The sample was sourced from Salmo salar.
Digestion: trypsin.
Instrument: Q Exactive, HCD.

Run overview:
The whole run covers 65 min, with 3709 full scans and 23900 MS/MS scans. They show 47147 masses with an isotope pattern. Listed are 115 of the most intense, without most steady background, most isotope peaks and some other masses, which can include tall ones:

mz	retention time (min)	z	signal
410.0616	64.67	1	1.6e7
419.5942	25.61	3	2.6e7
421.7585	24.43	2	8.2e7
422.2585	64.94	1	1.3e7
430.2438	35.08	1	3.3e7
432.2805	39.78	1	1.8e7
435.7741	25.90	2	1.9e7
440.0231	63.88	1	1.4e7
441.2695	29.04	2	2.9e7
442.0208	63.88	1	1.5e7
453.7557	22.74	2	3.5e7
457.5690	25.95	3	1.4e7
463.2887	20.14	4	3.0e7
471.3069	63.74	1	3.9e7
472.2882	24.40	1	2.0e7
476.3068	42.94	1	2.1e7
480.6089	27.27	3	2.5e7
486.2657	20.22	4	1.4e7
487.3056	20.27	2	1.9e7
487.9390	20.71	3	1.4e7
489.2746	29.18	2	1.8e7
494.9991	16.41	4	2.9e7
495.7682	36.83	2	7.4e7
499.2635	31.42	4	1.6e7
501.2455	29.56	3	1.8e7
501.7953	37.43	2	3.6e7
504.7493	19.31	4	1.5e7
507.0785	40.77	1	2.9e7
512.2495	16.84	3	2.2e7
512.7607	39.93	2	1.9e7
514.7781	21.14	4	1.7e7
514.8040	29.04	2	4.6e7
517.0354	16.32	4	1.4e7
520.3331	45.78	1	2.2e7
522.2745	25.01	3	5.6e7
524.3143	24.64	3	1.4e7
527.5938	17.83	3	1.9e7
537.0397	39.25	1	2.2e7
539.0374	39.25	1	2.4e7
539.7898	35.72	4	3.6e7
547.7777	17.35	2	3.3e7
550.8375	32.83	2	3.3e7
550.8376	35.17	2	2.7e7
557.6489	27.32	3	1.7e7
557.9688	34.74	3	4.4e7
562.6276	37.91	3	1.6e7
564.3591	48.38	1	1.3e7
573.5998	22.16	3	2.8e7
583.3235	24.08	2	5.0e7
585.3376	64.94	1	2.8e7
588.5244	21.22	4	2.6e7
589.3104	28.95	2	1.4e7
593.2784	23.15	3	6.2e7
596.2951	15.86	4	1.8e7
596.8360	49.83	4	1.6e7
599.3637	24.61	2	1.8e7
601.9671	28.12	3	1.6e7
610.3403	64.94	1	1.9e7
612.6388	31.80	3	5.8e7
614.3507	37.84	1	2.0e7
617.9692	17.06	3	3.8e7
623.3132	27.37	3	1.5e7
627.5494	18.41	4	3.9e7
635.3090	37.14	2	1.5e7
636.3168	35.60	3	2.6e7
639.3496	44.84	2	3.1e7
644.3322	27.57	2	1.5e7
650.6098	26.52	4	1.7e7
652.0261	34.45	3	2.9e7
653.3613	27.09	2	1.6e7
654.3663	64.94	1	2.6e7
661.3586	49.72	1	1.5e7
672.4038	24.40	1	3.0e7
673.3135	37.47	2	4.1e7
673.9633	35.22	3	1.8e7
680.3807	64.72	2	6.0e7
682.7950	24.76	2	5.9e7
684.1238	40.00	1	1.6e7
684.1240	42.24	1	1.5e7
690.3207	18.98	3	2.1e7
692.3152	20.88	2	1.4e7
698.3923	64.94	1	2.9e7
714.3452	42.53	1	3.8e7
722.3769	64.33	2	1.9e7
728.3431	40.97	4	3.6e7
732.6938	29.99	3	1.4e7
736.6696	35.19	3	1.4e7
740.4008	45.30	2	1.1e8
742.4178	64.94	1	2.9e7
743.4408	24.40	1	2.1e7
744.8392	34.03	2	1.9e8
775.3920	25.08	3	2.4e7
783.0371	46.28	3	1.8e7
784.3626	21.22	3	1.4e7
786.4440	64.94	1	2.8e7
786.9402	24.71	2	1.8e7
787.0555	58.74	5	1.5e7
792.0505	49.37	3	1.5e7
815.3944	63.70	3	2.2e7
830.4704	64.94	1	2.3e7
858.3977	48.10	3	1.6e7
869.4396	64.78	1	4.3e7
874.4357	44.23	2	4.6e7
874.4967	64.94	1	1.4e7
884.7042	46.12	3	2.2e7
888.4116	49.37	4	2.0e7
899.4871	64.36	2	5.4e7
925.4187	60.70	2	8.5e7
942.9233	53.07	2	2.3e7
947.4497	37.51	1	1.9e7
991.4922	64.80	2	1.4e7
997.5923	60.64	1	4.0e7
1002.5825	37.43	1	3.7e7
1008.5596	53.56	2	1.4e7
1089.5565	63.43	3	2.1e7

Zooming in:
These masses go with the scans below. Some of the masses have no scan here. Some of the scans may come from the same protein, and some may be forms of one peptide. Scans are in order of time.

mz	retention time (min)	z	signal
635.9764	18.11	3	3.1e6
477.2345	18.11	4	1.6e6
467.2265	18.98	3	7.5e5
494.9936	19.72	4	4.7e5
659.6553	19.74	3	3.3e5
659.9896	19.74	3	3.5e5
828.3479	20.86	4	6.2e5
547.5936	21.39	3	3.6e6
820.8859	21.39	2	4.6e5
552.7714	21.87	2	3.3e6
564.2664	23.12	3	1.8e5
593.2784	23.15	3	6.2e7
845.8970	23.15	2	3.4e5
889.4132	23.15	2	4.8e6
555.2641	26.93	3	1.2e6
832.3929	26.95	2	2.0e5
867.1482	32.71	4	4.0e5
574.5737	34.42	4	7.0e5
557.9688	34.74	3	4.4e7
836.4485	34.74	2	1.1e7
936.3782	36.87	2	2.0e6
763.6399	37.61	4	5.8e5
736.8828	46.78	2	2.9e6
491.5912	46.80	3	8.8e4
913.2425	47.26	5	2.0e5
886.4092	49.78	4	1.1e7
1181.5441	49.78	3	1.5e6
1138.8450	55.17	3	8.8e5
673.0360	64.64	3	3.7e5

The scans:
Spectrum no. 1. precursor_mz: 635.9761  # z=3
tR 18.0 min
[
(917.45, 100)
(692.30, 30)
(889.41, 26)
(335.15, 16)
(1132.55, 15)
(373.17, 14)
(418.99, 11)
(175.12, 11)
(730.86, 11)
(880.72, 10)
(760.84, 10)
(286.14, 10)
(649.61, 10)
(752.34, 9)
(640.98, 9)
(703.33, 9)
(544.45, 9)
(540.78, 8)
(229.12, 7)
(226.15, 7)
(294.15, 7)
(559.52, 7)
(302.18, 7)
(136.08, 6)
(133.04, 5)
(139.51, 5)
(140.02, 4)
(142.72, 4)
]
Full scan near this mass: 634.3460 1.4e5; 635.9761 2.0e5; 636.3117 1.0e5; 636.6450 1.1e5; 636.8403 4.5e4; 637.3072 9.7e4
Ions assigned: 133.04 imm C(cam) | 175.12 y1 | 226.15 PK internal | 229.12 ID internal | 286.14 GID internal | 335.15 y2 | 373.17 SGID internal | 692.30 y5 | 703.33 y11^2 | 752.34 y12-NH3^2 | 760.84 y12^2 | 889.41 y15^2 | 917.45 y7 | 1132.55 y9
Top candidate: KSGIDIC[+57.0215]SQPKEVEC[+57.0215]R
Estimated confidence: 99%

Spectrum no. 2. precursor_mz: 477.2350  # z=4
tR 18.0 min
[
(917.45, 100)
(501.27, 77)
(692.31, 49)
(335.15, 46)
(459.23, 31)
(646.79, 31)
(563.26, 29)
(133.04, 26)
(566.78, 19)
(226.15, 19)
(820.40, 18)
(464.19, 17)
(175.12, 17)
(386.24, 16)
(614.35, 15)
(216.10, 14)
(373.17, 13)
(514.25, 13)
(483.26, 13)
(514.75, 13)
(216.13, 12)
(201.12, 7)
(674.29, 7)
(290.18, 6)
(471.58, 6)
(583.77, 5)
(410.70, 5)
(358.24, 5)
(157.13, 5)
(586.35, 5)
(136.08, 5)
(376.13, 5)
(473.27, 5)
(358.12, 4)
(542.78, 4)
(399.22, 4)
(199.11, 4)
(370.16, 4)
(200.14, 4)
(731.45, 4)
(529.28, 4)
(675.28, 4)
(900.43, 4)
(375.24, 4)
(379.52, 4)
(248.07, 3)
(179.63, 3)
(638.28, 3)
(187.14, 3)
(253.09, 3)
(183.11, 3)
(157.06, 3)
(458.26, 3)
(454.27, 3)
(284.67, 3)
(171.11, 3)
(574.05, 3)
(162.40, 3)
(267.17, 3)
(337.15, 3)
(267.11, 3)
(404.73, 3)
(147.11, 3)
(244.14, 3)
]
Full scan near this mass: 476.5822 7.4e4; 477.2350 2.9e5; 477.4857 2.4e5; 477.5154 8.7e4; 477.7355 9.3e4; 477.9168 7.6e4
The same neutral mass as scan 1, at another charge and at about the same time. The peaks in common include that scan's y1, y2, y5 and y7.
Ions assigned: 133.04 imm C(cam) | 171.11 GI internal | 175.12 y1 | 199.11 b2-NH3 | 216.10 SQ internal | 216.13 b2 | 226.15 PK internal | 248.07 C[+57.0215]S internal | 335.15 y2 | 358.12 C[+57.0215]SQ-H2O internal | 373.17 SGID internal | 376.13 C[+57.0215]SQ internal | 386.24 b4 | 399.22 GIDI internal | 410.70 y6^2 | 454.27 PKEV internal | 459.23 y7^2 | 464.19 y3 | 473.27 a5 | 483.26 b5-H2O | 501.27 b5 | 514.25 y8-H2O^2 | 514.75 y8-NH3^2 | 563.26 y4 | 566.78 y9^2 | 614.35 b6 | 638.28 y10-NH3^2 | 646.79 y10^2 | 674.29 y5-H2O | 692.31 y5 | 820.40 y6 | 900.43 y7-NH3 | 917.45 y7
Top candidate: KSGIDIC[+57.0215]SQPKEVEC[+57.0215]R
Estimated confidence: 99%

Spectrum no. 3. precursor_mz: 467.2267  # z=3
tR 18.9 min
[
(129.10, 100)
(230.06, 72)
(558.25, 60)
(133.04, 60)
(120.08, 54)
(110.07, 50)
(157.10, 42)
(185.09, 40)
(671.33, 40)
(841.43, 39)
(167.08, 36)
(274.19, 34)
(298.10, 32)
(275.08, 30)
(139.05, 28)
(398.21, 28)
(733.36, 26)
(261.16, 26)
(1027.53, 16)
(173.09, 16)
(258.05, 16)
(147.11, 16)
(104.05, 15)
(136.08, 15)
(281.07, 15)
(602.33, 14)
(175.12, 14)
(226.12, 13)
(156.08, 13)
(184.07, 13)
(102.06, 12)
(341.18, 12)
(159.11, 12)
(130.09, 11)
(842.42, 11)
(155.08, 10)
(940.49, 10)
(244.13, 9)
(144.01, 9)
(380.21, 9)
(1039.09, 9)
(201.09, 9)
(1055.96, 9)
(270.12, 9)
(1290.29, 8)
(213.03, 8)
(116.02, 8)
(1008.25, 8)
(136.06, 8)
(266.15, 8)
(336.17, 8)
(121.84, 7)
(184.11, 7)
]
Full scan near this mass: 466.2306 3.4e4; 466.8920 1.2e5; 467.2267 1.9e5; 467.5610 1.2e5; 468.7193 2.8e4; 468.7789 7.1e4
Ions assigned: 110.07 imm H | 129.10 y1-H2O | 130.09 y1-NH3 | 133.04 a1 | 147.11 y1 | 244.13 y2-NH3 | 258.05 b2-NH3 | 261.16 y2 | 275.08 b2 | 336.17 y5^2 | 341.18 PSVG internal | 380.21 y3-H2O | 398.21 y3 | 558.25 y4 | 671.33 y5 | 841.43 b8 | 940.49 y8 | 1027.53 y9
Top candidate: C[+57.0215]NPSVGLIC[+57.0215]HNK picked at isotope +1
Estimated confidence: 99%

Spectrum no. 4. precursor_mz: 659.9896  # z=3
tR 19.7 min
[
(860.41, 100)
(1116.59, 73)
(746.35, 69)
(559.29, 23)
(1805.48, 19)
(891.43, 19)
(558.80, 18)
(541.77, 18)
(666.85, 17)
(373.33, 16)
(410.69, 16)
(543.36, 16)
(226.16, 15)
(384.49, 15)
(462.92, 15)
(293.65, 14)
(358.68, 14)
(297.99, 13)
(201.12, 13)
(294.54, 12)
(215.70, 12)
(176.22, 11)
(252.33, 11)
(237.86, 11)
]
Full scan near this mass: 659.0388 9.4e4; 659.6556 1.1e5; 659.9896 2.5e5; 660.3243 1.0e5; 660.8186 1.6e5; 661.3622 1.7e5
Ions assigned: 201.12 y2-NH3 | 226.16 PK internal | 558.80 y9^2 | 746.35 y12^2 | 860.41 y14^2 | 891.43 y7 | 1116.59 y9
Top candidate: SGIDIC[+57.0215]SQPKEVEC[+57.0215]RAK picked at isotope +1
Estimated confidence: 90%

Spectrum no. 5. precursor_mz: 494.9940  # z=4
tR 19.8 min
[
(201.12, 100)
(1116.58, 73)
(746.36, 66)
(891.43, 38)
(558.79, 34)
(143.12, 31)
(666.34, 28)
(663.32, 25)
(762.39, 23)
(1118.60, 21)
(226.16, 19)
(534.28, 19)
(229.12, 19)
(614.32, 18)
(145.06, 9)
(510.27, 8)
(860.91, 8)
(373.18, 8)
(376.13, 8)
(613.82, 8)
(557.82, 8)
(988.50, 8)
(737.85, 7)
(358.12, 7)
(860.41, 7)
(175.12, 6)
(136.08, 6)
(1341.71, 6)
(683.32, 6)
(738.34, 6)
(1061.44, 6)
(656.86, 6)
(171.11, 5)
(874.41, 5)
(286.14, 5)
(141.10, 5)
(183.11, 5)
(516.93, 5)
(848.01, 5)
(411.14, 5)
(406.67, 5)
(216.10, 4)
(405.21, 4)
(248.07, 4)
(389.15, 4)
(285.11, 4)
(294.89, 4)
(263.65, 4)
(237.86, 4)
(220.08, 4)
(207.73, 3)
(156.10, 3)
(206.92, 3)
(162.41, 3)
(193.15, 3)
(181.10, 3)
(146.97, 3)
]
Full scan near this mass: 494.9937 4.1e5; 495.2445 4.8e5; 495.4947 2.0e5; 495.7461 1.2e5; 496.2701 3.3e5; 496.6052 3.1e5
Ions assigned: 143.12 GI-CO internal | 145.06 b2 | 171.11 GI internal | 201.12 y2-NH3 | 216.10 SQ internal | 220.08 C[+57.0215]S-CO internal | 226.16 PK internal | 229.12 ID internal | 248.07 C[+57.0215]S internal | 286.14 GID internal | 358.12 C[+57.0215]SQ-H2O internal | 376.13 C[+57.0215]SQ internal | 389.15 DIC[+57.0215] internal | 510.27 y8^2 | 534.28 y4 | 558.79 y9^2 | 613.82 y10-H2O^2 | 614.32 y10-NH3^2 | 663.32 y5 | 666.34 y11^2 | 746.36 y12^2 | 762.39 y6 | 860.41 y14^2 | 860.91 y14^2 iso1 | 874.41 y7-NH3 | 891.43 y7 | 1116.58 y9
Top candidate: SGIDIC[+57.0215]SQPKEVEC[+57.0215]RAK
Estimated confidence: 99%

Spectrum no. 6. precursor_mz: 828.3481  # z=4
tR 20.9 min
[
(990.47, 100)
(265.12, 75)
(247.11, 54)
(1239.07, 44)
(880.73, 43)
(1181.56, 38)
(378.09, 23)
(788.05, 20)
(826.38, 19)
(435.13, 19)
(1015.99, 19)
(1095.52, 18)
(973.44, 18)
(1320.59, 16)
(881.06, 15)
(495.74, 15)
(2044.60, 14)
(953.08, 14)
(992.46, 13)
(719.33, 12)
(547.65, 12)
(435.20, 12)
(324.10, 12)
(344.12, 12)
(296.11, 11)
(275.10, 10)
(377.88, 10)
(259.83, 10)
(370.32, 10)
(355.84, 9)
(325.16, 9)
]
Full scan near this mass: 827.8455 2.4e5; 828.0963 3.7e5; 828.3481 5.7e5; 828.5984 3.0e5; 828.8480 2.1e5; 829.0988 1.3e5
Ions assigned: 265.12 a2 | 275.10 b2-H2O | 378.09 C[+57.0215]GC[+57.0215] internal | 435.13 b3-H2O | 435.20 y3 | 495.74 y8^2 | 973.44 y8-NH3 | 990.47 y8 | 1015.99 y16^2
Top candidate: EYC[+57.0215]GC[+57.0215]YDGDGTHYNEREVIPSKENC[+57.0215]QK picked at isotope +2
Estimated confidence: 35%
Alternative assignments: EYC[+57.0215]GC[+57.0215]YDGDGTHYN[+0.9840]EREVIPSKENC[+57.0215]QK picked at isotope +1 (25%); other (40%)
The extra dalton could be deamidation or an isotope peak.

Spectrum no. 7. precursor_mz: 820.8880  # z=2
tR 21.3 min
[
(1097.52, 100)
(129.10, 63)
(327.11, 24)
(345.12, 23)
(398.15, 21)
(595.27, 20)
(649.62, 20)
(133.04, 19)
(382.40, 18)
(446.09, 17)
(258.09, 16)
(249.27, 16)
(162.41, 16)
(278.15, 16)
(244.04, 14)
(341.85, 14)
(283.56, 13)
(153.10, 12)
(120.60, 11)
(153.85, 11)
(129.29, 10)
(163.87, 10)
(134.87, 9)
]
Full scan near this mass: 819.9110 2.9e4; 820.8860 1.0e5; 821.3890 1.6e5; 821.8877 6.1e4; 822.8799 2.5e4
Ions assigned: 129.10 y1-H2O | 133.04 a1 | 258.09 b2 | 278.15 y2 | 327.11 b3-H2O | 345.12 b3 | 398.15 b4-H2O | 595.27 y5 | 1097.52 y9
Top candidate: C[+57.0215]PSAKPYLEESTMK
Estimated confidence: 90%

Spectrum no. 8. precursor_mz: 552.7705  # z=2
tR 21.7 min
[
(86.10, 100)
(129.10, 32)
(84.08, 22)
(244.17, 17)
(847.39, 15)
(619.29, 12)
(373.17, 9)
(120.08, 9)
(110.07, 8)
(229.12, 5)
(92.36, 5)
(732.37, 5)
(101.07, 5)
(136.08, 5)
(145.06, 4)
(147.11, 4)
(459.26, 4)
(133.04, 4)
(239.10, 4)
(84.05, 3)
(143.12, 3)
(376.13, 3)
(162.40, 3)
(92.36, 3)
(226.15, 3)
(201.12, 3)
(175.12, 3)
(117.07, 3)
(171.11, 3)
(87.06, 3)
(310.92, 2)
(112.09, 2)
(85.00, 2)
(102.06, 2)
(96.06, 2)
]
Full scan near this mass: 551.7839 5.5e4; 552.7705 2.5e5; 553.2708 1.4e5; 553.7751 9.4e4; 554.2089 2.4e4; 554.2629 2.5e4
Ions assigned: 84.05 imm Q-NH3 | 84.08 imm K-NH3 | 86.10 imm L/I | 101.07 imm Q | 117.07 a2 | 129.10 y1-H2O | 133.04 imm C(cam) | 143.12 GI-CO internal | 145.06 b2 | 147.11 y1 | 171.11 GI internal | 201.12 ID-CO internal | 226.15 y2-H2O | 229.12 ID internal | 244.17 y2 | 373.17 b4 | 376.13 C[+57.0215]SQ internal | 459.26 y4 | 619.29 y5 | 732.37 y6 | 847.39 y7
Top candidate: SGIDIC[+57.0215]SQPK
Estimated confidence: 99%

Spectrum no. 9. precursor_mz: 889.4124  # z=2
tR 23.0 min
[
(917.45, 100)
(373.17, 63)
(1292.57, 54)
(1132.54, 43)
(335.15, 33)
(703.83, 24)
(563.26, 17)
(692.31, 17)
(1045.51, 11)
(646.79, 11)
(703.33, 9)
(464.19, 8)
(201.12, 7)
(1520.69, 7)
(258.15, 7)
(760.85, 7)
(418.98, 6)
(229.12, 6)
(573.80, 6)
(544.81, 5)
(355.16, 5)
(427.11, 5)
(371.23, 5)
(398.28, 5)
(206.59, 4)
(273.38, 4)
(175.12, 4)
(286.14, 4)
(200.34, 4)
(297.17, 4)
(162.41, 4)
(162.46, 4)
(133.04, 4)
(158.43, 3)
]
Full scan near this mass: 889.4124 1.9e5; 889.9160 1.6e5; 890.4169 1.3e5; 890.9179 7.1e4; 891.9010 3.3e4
Against scan 1, the neutral mass is about 128.10 Da lighter. Recurring here: that scan's y1, y2, y5, y7, y9, y11^2 and y12^2.
Ions assigned: 133.04 imm C(cam) | 175.12 y1 | 201.12 ID-CO internal | 229.12 ID internal | 258.15 b3 | 286.14 GID internal | 335.15 y2 | 355.16 b4-H2O | 373.17 b4 | 464.19 y3 | 563.26 y4 | 646.79 y10^2 | 692.31 y5 | 703.33 y11^2 | 760.85 y12^2 | 917.45 y7 | 1045.51 y8 | 1132.54 y9 | 1292.57 y10 | 1520.69 y12
Top candidate: SGIDIC[+57.0215]SQPKEVEC[+57.0215]R
Estimated confidence: 99%

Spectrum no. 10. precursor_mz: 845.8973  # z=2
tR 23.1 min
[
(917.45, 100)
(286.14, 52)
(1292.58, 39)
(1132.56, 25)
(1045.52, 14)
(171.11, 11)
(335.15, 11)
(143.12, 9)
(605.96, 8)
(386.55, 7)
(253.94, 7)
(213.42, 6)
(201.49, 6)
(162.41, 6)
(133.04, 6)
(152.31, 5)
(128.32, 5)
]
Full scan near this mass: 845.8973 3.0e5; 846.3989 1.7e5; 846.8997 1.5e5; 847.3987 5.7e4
Compared with scan 9, this peptide measures about 87.03 Da lighter. The two peak together, so the shorter may have broken off the longer in the ion source. The peaks in common include scan 9's y2, y7, y8, y9 and y10. Shifted by that mass: that scan's b3 to 171.11 (b2 here), b4 to 286.14 (b3 here).
Ions assigned: 133.04 imm C(cam) | 143.12 a2 | 171.11 b2 | 286.14 b3 | 335.15 y2 | 917.45 y7 | 1045.52 y8 | 1132.56 y9 | 1292.58 y10
Top candidate: GIDIC[+57.0215]SQPKEVEC[+57.0215]R
Estimated confidence: 99%

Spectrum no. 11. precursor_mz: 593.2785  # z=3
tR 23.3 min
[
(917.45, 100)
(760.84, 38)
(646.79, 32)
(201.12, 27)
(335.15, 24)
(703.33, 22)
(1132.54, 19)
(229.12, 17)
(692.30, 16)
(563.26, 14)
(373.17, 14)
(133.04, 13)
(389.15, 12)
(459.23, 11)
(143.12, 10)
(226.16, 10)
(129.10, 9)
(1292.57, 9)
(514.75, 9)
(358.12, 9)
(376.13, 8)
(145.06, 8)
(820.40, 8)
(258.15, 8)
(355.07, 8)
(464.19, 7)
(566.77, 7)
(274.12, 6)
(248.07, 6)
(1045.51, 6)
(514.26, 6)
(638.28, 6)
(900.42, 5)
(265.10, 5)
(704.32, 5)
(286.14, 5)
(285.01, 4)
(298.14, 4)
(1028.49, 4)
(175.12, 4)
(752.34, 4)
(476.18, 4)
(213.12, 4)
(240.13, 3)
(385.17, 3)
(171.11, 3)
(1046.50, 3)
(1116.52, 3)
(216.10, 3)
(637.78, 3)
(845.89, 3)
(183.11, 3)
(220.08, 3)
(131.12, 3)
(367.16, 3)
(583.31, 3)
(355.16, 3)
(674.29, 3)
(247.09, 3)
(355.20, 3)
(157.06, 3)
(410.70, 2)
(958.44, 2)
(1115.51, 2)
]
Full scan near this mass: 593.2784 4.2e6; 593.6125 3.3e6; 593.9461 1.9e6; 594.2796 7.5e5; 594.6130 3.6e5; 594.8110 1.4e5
The same neutral mass as scan 9, in a different charge state and at about the same time. Shared peaks include that scan's y5, y7, y8, y9, y10, y10^2, y11^2 and y12^2.
Ions assigned: 133.04 imm C(cam) | 143.12 GI-CO internal | 145.06 b2 | 171.11 GI internal | 175.12 y1 | 201.12 ID-CO internal | 216.10 SQ internal | 220.08 C[+57.0215]S-CO internal | 226.16 PK internal | 229.12 ID internal | 240.13 b3-H2O | 248.07 C[+57.0215]S internal | 258.15 b3 | 274.12 IC[+57.0215] internal | 286.14 GID internal | 335.15 y2 | 355.16 b4-H2O | 355.20 PKE internal | 358.12 C[+57.0215]SQ-H2O internal | 373.17 b4 | 376.13 C[+57.0215]SQ internal | 389.15 DIC[+57.0215] internal | 410.70 y6^2 | 459.23 y7^2 | 464.19 y3 | 476.18 DIC[+57.0215]S internal | 514.26 y8-H2O^2 | 514.75 y8-NH3^2 | 563.26 y4 | 566.77 y9^2 | 583.31 PKEVE internal | 637.78 y10-H2O^2 | 638.28 y10-NH3^2 | 646.79 y10^2 | 674.29 y5-H2O | 692.30 y5 | 703.33 y11^2 | 752.34 y12-NH3^2 | 760.84 y12^2 | 820.40 y6 | 845.89 y14^2 | 900.42 y7-NH3 | 917.45 y7 | 958.44 b9 | 1028.49 y8-NH3 | 1045.51 y8 | 1115.51 y9-NH3 | 1116.52 y9-NH3 iso1 | 1132.54 y9 | 1292.57 y10
Top candidate: SGIDIC[+57.0215]SQPKEVEC[+57.0215]R
Estimated confidence: 99%

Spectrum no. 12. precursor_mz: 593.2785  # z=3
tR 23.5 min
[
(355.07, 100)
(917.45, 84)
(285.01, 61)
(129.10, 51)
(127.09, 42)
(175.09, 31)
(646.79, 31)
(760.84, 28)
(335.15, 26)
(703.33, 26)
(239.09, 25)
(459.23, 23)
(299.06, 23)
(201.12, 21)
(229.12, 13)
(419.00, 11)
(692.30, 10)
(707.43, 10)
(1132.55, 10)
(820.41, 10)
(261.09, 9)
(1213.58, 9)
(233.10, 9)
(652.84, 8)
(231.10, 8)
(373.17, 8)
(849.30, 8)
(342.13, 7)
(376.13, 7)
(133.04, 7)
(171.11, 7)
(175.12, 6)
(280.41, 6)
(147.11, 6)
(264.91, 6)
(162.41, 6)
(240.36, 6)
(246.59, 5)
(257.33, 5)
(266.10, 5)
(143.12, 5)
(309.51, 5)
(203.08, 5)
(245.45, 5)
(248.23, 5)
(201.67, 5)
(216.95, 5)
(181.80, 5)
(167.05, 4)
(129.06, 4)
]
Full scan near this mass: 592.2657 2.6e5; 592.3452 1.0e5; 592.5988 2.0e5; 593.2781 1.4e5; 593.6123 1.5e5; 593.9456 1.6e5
Same precursor as scan 11 and at about the same time. Recurring here: that scan's y5, y6, y7, y7^2, y9, y10^2, y11^2 and y12^2.
Ions assigned: 133.04 imm C(cam) | 175.12 y1 | 335.15 y2 | 373.17 b4 | 376.13 C[+57.0215]SQ internal | 459.23 y7^2 | 646.79 y10^2 | 692.30 y5 | 703.33 y11^2 | 760.84 y12^2 | 820.41 y6 | 917.45 y7 | 1132.55 y9
Top candidate: SGIDIC[+57.0215]SQPKEVEC[+57.0215]R
Estimated confidence: 99%

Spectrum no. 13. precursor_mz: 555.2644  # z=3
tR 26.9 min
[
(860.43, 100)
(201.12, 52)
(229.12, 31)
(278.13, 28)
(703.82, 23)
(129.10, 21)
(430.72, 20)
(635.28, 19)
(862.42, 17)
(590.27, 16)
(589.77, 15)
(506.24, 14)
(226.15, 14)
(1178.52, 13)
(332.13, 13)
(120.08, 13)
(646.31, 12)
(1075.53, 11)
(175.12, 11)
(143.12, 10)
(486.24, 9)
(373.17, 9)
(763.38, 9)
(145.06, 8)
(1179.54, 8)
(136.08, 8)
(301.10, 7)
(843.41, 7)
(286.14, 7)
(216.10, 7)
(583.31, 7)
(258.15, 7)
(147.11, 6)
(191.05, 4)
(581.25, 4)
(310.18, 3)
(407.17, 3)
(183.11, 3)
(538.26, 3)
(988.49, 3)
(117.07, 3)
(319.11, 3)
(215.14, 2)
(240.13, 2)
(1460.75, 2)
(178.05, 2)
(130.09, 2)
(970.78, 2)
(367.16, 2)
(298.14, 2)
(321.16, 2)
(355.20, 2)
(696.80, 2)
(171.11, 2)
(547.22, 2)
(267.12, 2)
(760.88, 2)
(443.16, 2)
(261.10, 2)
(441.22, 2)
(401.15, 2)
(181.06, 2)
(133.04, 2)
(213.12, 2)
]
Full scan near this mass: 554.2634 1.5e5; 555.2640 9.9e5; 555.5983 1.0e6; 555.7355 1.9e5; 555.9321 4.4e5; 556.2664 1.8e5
Against scan 9, the neutral mass is about 114.04 Da lighter. Recurring here: scan 9's b3, b4 and y1. Moved by the same mass, divided by the ion's charge: that scan's y10 to 1178.52, y10^2 to 589.77, y11^2 to 646.31, y12^2 to 703.82.
Ions assigned: 117.07 a2 | 143.12 GI-CO internal | 145.06 b2 | 171.11 GI internal | 175.12 y1 | 191.05 CS internal | 201.12 ID-CO internal | 216.10 SQ internal | 226.15 PK internal | 229.12 ID internal | 240.13 b3-H2O | 258.15 b3 | 261.10 y2-NH3 | 278.13 y2 | 286.14 GID internal | 301.10 CSQ-H2O internal | 319.11 CSQ internal | 332.13 DIC internal | 355.20 PKE internal | 373.17 b4 | 407.17 y3 | 430.72 y7^2 | 486.24 y8-NH3^2 | 506.24 y4 | 538.26 y9^2 | 581.25 y10-NH3^2 | 583.31 PKEVE internal | 589.77 y10^2 | 590.27 y10^2 iso1 | 635.28 y5 | 646.31 y11^2 | 703.82 y12^2 | 763.38 y6 | 843.41 y7-NH3 | 860.43 y7 | 988.49 y8 | 1075.53 y9 | 1178.52 y10
Top candidate: SGIDICSQPKEVECR
Estimated confidence: 99%

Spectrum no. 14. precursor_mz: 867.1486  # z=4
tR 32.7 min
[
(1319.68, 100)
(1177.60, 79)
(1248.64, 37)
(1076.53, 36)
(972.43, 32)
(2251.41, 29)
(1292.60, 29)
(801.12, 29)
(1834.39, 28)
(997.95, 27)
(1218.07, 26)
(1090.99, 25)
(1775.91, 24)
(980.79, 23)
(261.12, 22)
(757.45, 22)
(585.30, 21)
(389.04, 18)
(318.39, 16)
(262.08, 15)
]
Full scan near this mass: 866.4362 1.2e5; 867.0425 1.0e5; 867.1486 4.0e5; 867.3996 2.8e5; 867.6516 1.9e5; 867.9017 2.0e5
Ions assigned: 261.12 YP internal | 980.79 y27^3 | 997.95 y18^2 | 1076.53 y9 | 1177.60 y10 | 1218.07 y22^2 | 1248.64 y11 | 1319.68 y12
Top candidate: TYPYGATIYHTSDGDETC[+57.0215]IAATC[+57.0215]KENGTIVR picked at isotope +1
Estimated confidence: 60%
Alternative assignments: other (40%)

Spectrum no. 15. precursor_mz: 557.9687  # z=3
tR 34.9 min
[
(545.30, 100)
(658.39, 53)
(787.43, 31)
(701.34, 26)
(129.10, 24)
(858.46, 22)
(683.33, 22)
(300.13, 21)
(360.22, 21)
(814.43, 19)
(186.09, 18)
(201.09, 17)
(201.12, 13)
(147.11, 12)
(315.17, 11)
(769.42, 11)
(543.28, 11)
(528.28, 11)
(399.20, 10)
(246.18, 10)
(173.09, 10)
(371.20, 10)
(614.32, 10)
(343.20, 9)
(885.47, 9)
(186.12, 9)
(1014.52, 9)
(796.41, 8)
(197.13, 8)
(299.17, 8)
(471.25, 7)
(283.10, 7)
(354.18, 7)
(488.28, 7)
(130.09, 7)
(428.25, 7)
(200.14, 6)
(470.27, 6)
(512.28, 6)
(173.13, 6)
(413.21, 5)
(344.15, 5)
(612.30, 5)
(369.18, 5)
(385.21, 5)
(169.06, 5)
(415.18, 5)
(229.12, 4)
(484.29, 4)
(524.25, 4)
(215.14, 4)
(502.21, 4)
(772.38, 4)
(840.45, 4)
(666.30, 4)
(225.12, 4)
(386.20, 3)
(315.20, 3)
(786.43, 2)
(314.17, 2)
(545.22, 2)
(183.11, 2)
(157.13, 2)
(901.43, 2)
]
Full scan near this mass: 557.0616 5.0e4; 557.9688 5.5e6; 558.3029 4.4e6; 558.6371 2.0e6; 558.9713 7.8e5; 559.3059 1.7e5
Ions assigned: 129.10 y1-H2O | 130.09 y1-NH3 | 147.11 y1 | 173.09 AE-CO internal | 173.13 SL-CO internal | 183.11 b2-NH3 | 186.09 GQ internal | 200.14 b2 | 201.09 AE internal | 201.12 SL internal | 229.12 DI internal | 246.18 y2 | 299.17 LGQ internal | 300.13 GQN internal | 314.17 LAE internal | 315.17 b3 | 343.20 y3-NH3 | 344.15 DID internal | 360.22 y3 | 385.21 y7-H2O^2 | 399.20 GQNV internal | 413.21 LGQN internal | 415.18 DIDA internal | 428.25 b4 | 470.27 y4-H2O | 471.25 y4-NH3 | 488.28 y4 | 528.28 y5-NH3 | 543.28 b5 | 545.30 y5 | 614.32 b6 | 658.39 y6 | 683.33 b7-H2O | 701.34 b7 | 769.42 y7-H2O | 787.43 y7 | 796.41 b8-H2O | 814.43 b8 | 840.45 y8-H2O | 858.46 y8 | 885.47 b9 | 1014.52 b10
Top candidate: AKDIDASLAELGQNVK
Estimated confidence: 99%

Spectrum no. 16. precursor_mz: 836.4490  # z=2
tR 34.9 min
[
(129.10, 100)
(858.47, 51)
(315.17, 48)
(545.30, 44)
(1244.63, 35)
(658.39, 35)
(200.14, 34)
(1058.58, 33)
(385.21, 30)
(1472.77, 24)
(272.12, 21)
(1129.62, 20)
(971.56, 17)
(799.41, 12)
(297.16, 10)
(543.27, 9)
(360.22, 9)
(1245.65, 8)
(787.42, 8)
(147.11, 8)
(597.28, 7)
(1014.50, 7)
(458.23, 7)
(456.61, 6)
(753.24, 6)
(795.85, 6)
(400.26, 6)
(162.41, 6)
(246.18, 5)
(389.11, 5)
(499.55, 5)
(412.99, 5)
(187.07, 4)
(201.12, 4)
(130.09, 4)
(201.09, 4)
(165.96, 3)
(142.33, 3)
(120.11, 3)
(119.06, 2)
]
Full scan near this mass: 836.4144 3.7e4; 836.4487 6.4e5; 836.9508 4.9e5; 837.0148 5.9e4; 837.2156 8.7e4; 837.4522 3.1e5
Same neutral mass as scan 15, at another charge and at about the same time. Recurring here: that scan's b10, y1, y2, y3, y5, y6, y7 and y8.
Ions assigned: 129.10 y1-H2O | 130.09 y1-NH3 | 147.11 y1 | 187.07 DA internal | 200.14 b2 | 201.09 AE internal | 201.12 SL internal | 246.18 y2 | 297.16 b3-H2O | 315.17 b3 | 360.22 y3 | 543.27 b5 | 545.30 y5 | 597.28 b6-NH3 | 658.39 y6 | 787.42 y7 | 858.47 y8 | 971.56 y9 | 1014.50 b10 | 1058.58 y10 | 1129.62 y11 | 1244.63 y12 | 1472.77 y14
Top candidate: AKDIDASLAELGQNVK
Estimated confidence: 99%

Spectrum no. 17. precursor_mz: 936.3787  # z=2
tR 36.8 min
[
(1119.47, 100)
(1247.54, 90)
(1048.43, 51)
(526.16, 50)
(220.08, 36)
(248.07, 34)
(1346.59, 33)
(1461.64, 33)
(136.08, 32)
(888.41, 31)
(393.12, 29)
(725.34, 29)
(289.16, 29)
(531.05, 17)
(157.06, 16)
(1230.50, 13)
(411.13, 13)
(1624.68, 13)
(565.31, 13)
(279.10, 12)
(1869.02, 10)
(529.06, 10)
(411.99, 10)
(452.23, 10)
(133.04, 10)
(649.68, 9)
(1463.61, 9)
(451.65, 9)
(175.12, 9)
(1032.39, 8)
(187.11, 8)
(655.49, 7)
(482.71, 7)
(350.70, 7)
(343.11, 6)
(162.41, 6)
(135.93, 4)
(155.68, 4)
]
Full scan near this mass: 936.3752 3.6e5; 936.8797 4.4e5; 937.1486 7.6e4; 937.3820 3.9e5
Ions assigned: 133.04 a1 | 136.08 imm Y | 175.12 y1 | 220.08 a2 | 248.07 b2 | 279.10 YD internal | 289.16 y3 | 393.12 b3-H2O | 411.13 b3 | 452.23 y4 | 526.16 b4 | 565.31 y5 | 725.34 y6 | 888.41 y7 | 1048.43 y8 | 1119.47 y9 | 1230.50 y10-NH3 | 1247.54 y10 | 1346.59 y11 | 1461.64 y12 | 1624.68 y13
Top candidate: C[+57.0215]SYDVQAC[+57.0215]YC[+57.0215]LYGGR
Estimated confidence: 99%

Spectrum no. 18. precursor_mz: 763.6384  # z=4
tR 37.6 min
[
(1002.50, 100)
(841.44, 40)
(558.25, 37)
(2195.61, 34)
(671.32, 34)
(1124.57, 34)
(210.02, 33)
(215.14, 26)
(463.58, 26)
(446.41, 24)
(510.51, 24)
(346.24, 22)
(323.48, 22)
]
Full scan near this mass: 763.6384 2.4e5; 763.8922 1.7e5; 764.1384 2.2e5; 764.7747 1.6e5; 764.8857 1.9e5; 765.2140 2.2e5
Ions assigned: 558.25 y4 | 671.32 y5 | 841.44 y7 | 1124.57 y10
Top candidate: AKDIDASLAELGQNVKC[+57.0215]NPSVGLIC[+57.0215]HNK
Estimated confidence: 60%
Alternative assignments: other (40%)

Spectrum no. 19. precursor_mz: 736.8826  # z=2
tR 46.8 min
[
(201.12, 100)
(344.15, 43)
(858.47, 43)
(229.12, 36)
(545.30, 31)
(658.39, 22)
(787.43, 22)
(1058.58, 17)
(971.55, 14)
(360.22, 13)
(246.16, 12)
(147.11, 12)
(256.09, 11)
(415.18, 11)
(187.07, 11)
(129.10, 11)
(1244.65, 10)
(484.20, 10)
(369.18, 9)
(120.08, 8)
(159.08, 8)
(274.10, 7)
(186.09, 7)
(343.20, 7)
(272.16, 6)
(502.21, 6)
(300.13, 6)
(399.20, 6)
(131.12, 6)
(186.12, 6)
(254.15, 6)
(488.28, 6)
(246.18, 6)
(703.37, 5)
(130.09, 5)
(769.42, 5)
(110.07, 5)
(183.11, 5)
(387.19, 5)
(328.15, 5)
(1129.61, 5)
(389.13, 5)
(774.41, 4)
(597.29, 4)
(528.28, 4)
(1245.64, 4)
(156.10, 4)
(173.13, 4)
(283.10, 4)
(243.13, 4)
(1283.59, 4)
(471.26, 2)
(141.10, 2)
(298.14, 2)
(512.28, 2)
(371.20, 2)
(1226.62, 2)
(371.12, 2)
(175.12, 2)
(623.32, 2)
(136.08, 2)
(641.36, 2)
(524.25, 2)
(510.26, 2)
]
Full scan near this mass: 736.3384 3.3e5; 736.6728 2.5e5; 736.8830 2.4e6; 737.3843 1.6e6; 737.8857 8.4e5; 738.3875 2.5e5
Against scan 16, the neutral mass is about 199.13 Da lighter. The peaks in common include scan 16's y3, y5, y6, y7, y8, y9, y10 and y12. Moved by the same mass: scan 16's b5 to 344.15 (b3 here).
Ions assigned: 129.10 y1-H2O | 130.09 y1-NH3 | 147.11 y1 | 159.08 AS internal | 186.09 GQ internal | 187.07 DA internal | 201.12 a2 | 229.12 b2 | 243.13 EL internal | 246.18 y2 | 254.15 ASL-H2O internal | 272.16 ASL internal | 300.13 GQN internal | 343.20 y3-NH3 | 344.15 b3 | 360.22 y3 | 387.19 a4 | 399.20 GQNV internal | 415.18 b4 | 471.26 y4-NH3 | 484.20 b5-H2O | 488.28 y4 | 502.21 b5 | 528.28 y5-NH3 | 545.30 y5 | 597.29 b6-H2O | 641.36 y6-NH3 | 658.39 y6 | 769.42 y7-H2O | 787.43 y7 | 858.47 y8 | 971.55 y9 | 1058.58 y10 | 1244.65 y12
Top candidate: DIDASLAELGQNVK
Estimated confidence: 99%

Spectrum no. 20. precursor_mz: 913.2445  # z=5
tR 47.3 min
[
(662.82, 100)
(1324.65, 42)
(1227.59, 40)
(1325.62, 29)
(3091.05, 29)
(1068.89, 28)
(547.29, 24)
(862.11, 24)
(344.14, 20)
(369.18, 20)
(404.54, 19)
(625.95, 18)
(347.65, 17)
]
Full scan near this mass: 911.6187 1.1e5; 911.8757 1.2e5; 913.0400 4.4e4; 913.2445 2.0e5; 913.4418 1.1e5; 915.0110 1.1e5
Ions assigned: 344.14 b3 | 662.82 y10^2 | 1227.59 b12 | 1324.65 y10
Top candidate: DIDASLAELGQNVKC[+57.0215]NPSVGLIC[+57.0215]HNKDQGTPPIC[+57.0215]YNYEIR picked at isotope +3
Estimated confidence: 55%
Alternative assignments: other (45%)

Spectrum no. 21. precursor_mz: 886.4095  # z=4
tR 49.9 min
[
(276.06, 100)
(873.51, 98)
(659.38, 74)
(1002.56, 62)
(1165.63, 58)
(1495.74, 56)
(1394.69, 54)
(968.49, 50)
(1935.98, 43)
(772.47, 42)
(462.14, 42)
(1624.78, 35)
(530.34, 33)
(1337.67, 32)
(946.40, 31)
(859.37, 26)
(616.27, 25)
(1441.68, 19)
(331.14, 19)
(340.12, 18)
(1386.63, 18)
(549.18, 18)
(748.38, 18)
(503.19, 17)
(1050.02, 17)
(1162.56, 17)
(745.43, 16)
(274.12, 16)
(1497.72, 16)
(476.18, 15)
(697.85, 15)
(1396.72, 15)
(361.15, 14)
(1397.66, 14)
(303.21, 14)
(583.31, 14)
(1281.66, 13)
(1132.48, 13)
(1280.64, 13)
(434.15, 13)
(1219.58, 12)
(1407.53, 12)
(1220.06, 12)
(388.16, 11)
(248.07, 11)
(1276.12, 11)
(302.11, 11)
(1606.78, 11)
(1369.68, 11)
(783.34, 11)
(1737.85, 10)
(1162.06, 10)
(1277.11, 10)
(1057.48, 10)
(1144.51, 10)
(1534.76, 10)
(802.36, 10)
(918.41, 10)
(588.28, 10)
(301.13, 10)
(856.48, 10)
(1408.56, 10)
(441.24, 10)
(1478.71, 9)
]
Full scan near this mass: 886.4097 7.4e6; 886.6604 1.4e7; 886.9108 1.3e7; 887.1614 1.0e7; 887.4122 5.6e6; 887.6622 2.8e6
Ions assigned: 248.07 C[+57.0215]D-CO internal | 274.12 WS internal | 276.06 C[+57.0215]D internal | 301.13 HY internal | 302.11 DW internal | 303.21 y2 | 331.14 WSG internal | 340.12 DSH internal | 361.15 b3 | 388.16 SHY internal | 441.24 PTIE internal | 462.14 C[+57.0215]DW internal | 476.18 b4 | 503.19 DSHY internal | 530.34 y4 | 549.18 C[+57.0215]DWS internal | 583.31 y9^2 | 659.38 y5 | 697.85 y12^2 | 748.38 y13^2 | 772.47 y6 | 856.48 y7-NH3 | 873.51 y7 | 968.49 y17^2 | 1002.56 y8 | 1050.02 y18^2 | 1162.06 y20^2 | 1162.56 y20^2 iso1 | 1165.63 y9 | 1219.58 y21^2 | 1276.12 y22^2 | 1280.64 y10 | 1281.66 y10 iso1 | 1337.67 y11 | 1394.69 y12 | 1397.66 y24^2 | 1478.71 y13-NH3 | 1495.74 y13 | 1606.78 y14-H2O | 1624.78 y14 | 1935.98 y17
Top candidate: TVC[+57.0215]DWSGWIDSHYPTIETGGDYETIENIRK
Estimated confidence: 99%

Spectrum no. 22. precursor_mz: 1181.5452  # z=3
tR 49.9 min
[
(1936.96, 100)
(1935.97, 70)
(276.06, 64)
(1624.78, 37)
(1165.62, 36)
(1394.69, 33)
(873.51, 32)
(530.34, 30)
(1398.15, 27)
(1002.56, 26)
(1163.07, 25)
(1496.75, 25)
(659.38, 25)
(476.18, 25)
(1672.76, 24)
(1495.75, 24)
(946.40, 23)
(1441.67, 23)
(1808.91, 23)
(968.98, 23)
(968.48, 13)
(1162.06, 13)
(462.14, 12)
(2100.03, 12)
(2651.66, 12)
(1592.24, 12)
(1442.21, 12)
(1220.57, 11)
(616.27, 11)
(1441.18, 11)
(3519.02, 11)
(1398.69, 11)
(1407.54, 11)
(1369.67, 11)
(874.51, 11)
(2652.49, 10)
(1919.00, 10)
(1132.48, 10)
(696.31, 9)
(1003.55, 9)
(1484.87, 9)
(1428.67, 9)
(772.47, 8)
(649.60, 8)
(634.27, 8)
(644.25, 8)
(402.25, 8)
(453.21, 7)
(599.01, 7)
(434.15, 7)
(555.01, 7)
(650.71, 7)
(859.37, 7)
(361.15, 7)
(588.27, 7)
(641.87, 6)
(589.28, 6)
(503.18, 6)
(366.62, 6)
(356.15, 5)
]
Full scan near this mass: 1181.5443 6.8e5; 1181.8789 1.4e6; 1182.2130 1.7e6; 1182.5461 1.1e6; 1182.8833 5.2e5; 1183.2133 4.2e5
The same neutral mass as scan 21, at another charge and at about the same time. Recurring here: that scan's y8, y9, y12, y13, y14, y17, y17^2 and y20^2.
Ions assigned: 361.15 b3 | 462.14 C[+57.0215]DW internal | 476.18 b4 | 530.34 y4 | 644.25 b5-H2O | 659.38 y5 | 772.47 y6 | 873.51 y7 | 968.48 y17^2 | 968.98 y17^2 iso1 | 1002.56 y8 | 1162.06 y20^2 | 1165.62 y9 | 1394.69 y12 | 1441.18 y25^2 | 1441.67 y25^2 iso1 | 1495.75 y13 | 1496.75 y13 iso1 | 1624.78 y14 | 1935.97 y17 | 1936.96 y17 iso1
Top candidate: TVC[+57.0215]DWSGWIDSHYPTIETGGDYETIENIRK
Estimated confidence: 90%

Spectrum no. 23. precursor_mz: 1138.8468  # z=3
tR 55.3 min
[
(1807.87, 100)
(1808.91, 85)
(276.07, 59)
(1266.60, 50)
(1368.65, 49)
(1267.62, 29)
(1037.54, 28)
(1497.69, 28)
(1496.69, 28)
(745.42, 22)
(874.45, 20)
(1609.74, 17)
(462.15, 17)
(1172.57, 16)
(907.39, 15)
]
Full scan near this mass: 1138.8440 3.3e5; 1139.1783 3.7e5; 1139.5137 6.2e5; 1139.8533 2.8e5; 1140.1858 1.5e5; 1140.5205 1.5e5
Against scan 21, this peptide measures about 128.09 Da lighter. Shifted by that mass: that scan's y7 to 745.42 (y6 here), y8 to 874.45 (y7 here), y9 to 1037.54 (y8 here), y12 to 1266.60 (y11 here), y14 to 1496.69 (y13 here).
Ions assigned: 276.07 C[+57.0215]D internal | 462.15 C[+57.0215]DW internal | 745.42 y6 | 874.45 y7 | 1037.54 y8 | 1266.60 y11 | 1368.65 y24-NH3^2 | 1496.69 y13 | 1497.69 y13 iso1 | 1609.74 y14 | 1807.87 y16
Top candidate: TVC[+57.0215]DWSGWIDSHYPTIETGGDYETIENIR
Estimated confidence: 90%

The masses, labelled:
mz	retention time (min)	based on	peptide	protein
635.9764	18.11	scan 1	KSGIDIC[+57.0215]SQPKEVEC[+57.0215]R	LOW QUALITY PROTEIN: mucin-2 (A0ABM3CDV4)
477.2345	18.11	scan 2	KSGIDIC[+57.0215]SQPKEVEC[+57.0215]R	LOW QUALITY PROTEIN: mucin-2 (A0ABM3CDV4)
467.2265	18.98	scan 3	C[+57.0215]NPSVGLIC[+57.0215]HNK picked at isotope +1	LOW QUALITY PROTEIN: mucin-2 (A0ABM3CDV4)
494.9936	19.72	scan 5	SGIDIC[+57.0215]SQPKEVEC[+57.0215]RAK	LOW QUALITY PROTEIN: mucin-2 (A0ABM3CDV4)
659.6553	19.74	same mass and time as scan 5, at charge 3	SGIDIC[+57.0215]SQPKEVEC[+57.0215]RAK	LOW QUALITY PROTEIN: mucin-2 (A0ABM3CDV4)
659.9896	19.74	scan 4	SGIDIC[+57.0215]SQPKEVEC[+57.0215]RAK picked at isotope +1	LOW QUALITY PROTEIN: mucin-2 (A0ABM3CDV4)
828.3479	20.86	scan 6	EYC[+57.0215]GC[+57.0215]YDGDGTHYNEREVIPSKENC[+57.0215]QK picked at isotope +2 (only a guess)	LOW QUALITY PROTEIN: mucin-2 (A0ABM3CDV4), if the peptide is right
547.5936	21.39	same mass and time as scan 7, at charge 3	C[+57.0215]PSAKPYLEESTMK	LOW QUALITY PROTEIN: mucin-2 (A0ABM3CDV4)
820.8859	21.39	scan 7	C[+57.0215]PSAKPYLEESTMK	LOW QUALITY PROTEIN: mucin-2 (A0ABM3CDV4)
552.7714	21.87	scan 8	SGIDIC[+57.0215]SQPK	LOW QUALITY PROTEIN: mucin-2 (A0ABM3CDV4)
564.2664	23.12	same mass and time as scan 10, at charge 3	GIDIC[+57.0215]SQPKEVEC[+57.0215]R	LOW QUALITY PROTEIN: mucin-2 (A0ABM3CDV4)
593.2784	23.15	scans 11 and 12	SGIDIC[+57.0215]SQPKEVEC[+57.0215]R	LOW QUALITY PROTEIN: mucin-2 (A0ABM3CDV4)
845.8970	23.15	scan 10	GIDIC[+57.0215]SQPKEVEC[+57.0215]R	LOW QUALITY PROTEIN: mucin-2 (A0ABM3CDV4)
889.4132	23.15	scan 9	SGIDIC[+57.0215]SQPKEVEC[+57.0215]R	LOW QUALITY PROTEIN: mucin-2 (A0ABM3CDV4)
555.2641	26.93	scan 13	SGIDICSQPKEVECR	LOW QUALITY PROTEIN: mucin-2 (A0ABM3CDV4)
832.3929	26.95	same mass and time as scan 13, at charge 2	SGIDICSQPKEVECR	LOW QUALITY PROTEIN: mucin-2 (A0ABM3CDV4)
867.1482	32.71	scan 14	TYPYGATIYHTSDGDETC[+57.0215]IAATC[+57.0215]KENGTIVR picked at isotope +1 (uncertain)	LOW QUALITY PROTEIN: mucin-2 (A0ABM3CDV4), if the peptide is right
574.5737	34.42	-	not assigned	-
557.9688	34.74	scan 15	AKDIDASLAELGQNVK	LOW QUALITY PROTEIN: mucin-2 (A0ABM3CDV4)
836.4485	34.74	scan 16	AKDIDASLAELGQNVK	LOW QUALITY PROTEIN: mucin-2 (A0ABM3CDV4)
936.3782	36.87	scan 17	C[+57.0215]SYDVQAC[+57.0215]YC[+57.0215]LYGGR	LOW QUALITY PROTEIN: mucin-2 (A0ABM3CDV4)
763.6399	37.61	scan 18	AKDIDASLAELGQNVKC[+57.0215]NPSVGLIC[+57.0215]HNK (uncertain)	LOW QUALITY PROTEIN: mucin-2 (A0ABM3CDV4), if the peptide is right
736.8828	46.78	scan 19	DIDASLAELGQNVK	LOW QUALITY PROTEIN: mucin-2 (A0ABM3CDV4)
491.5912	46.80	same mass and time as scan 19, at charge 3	DIDASLAELGQNVK	LOW QUALITY PROTEIN: mucin-2 (A0ABM3CDV4)
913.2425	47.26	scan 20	DIDASLAELGQNVKC[+57.0215]NPSVGLIC[+57.0215]HNKDQGTPPIC[+57.0215]YNYEIR picked at isotope +3 (uncertain)	LOW QUALITY PROTEIN: mucin-2 (A0ABM3CDV4), if the peptide is right
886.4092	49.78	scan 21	TVC[+57.0215]DWSGWIDSHYPTIETGGDYETIENIRK	LOW QUALITY PROTEIN: mucin-2 (A0ABM3CDV4)
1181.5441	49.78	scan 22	TVC[+57.0215]DWSGWIDSHYPTIETGGDYETIENIRK	LOW QUALITY PROTEIN: mucin-2 (A0ABM3CDV4)
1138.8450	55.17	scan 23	TVC[+57.0215]DWSGWIDSHYPTIETGGDYETIENIR	LOW QUALITY PROTEIN: mucin-2 (A0ABM3CDV4)
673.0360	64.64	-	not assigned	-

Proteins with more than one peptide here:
- Scans 1, 2, 3, 4, 5, 7, 8, 9, 10, 11, 12, 13, 15, 16, 17, 19, 21, 22 and 23: 12 peptides of LOW QUALITY PROTEIN: mucin-2 (LOC106592222, A0ABM3CDV4). These scans cover residues 1182-1195, 1236-1250 and 1378-1450 of its 2507 residues. Scans 6, 14, 18 and 20 may belong here too.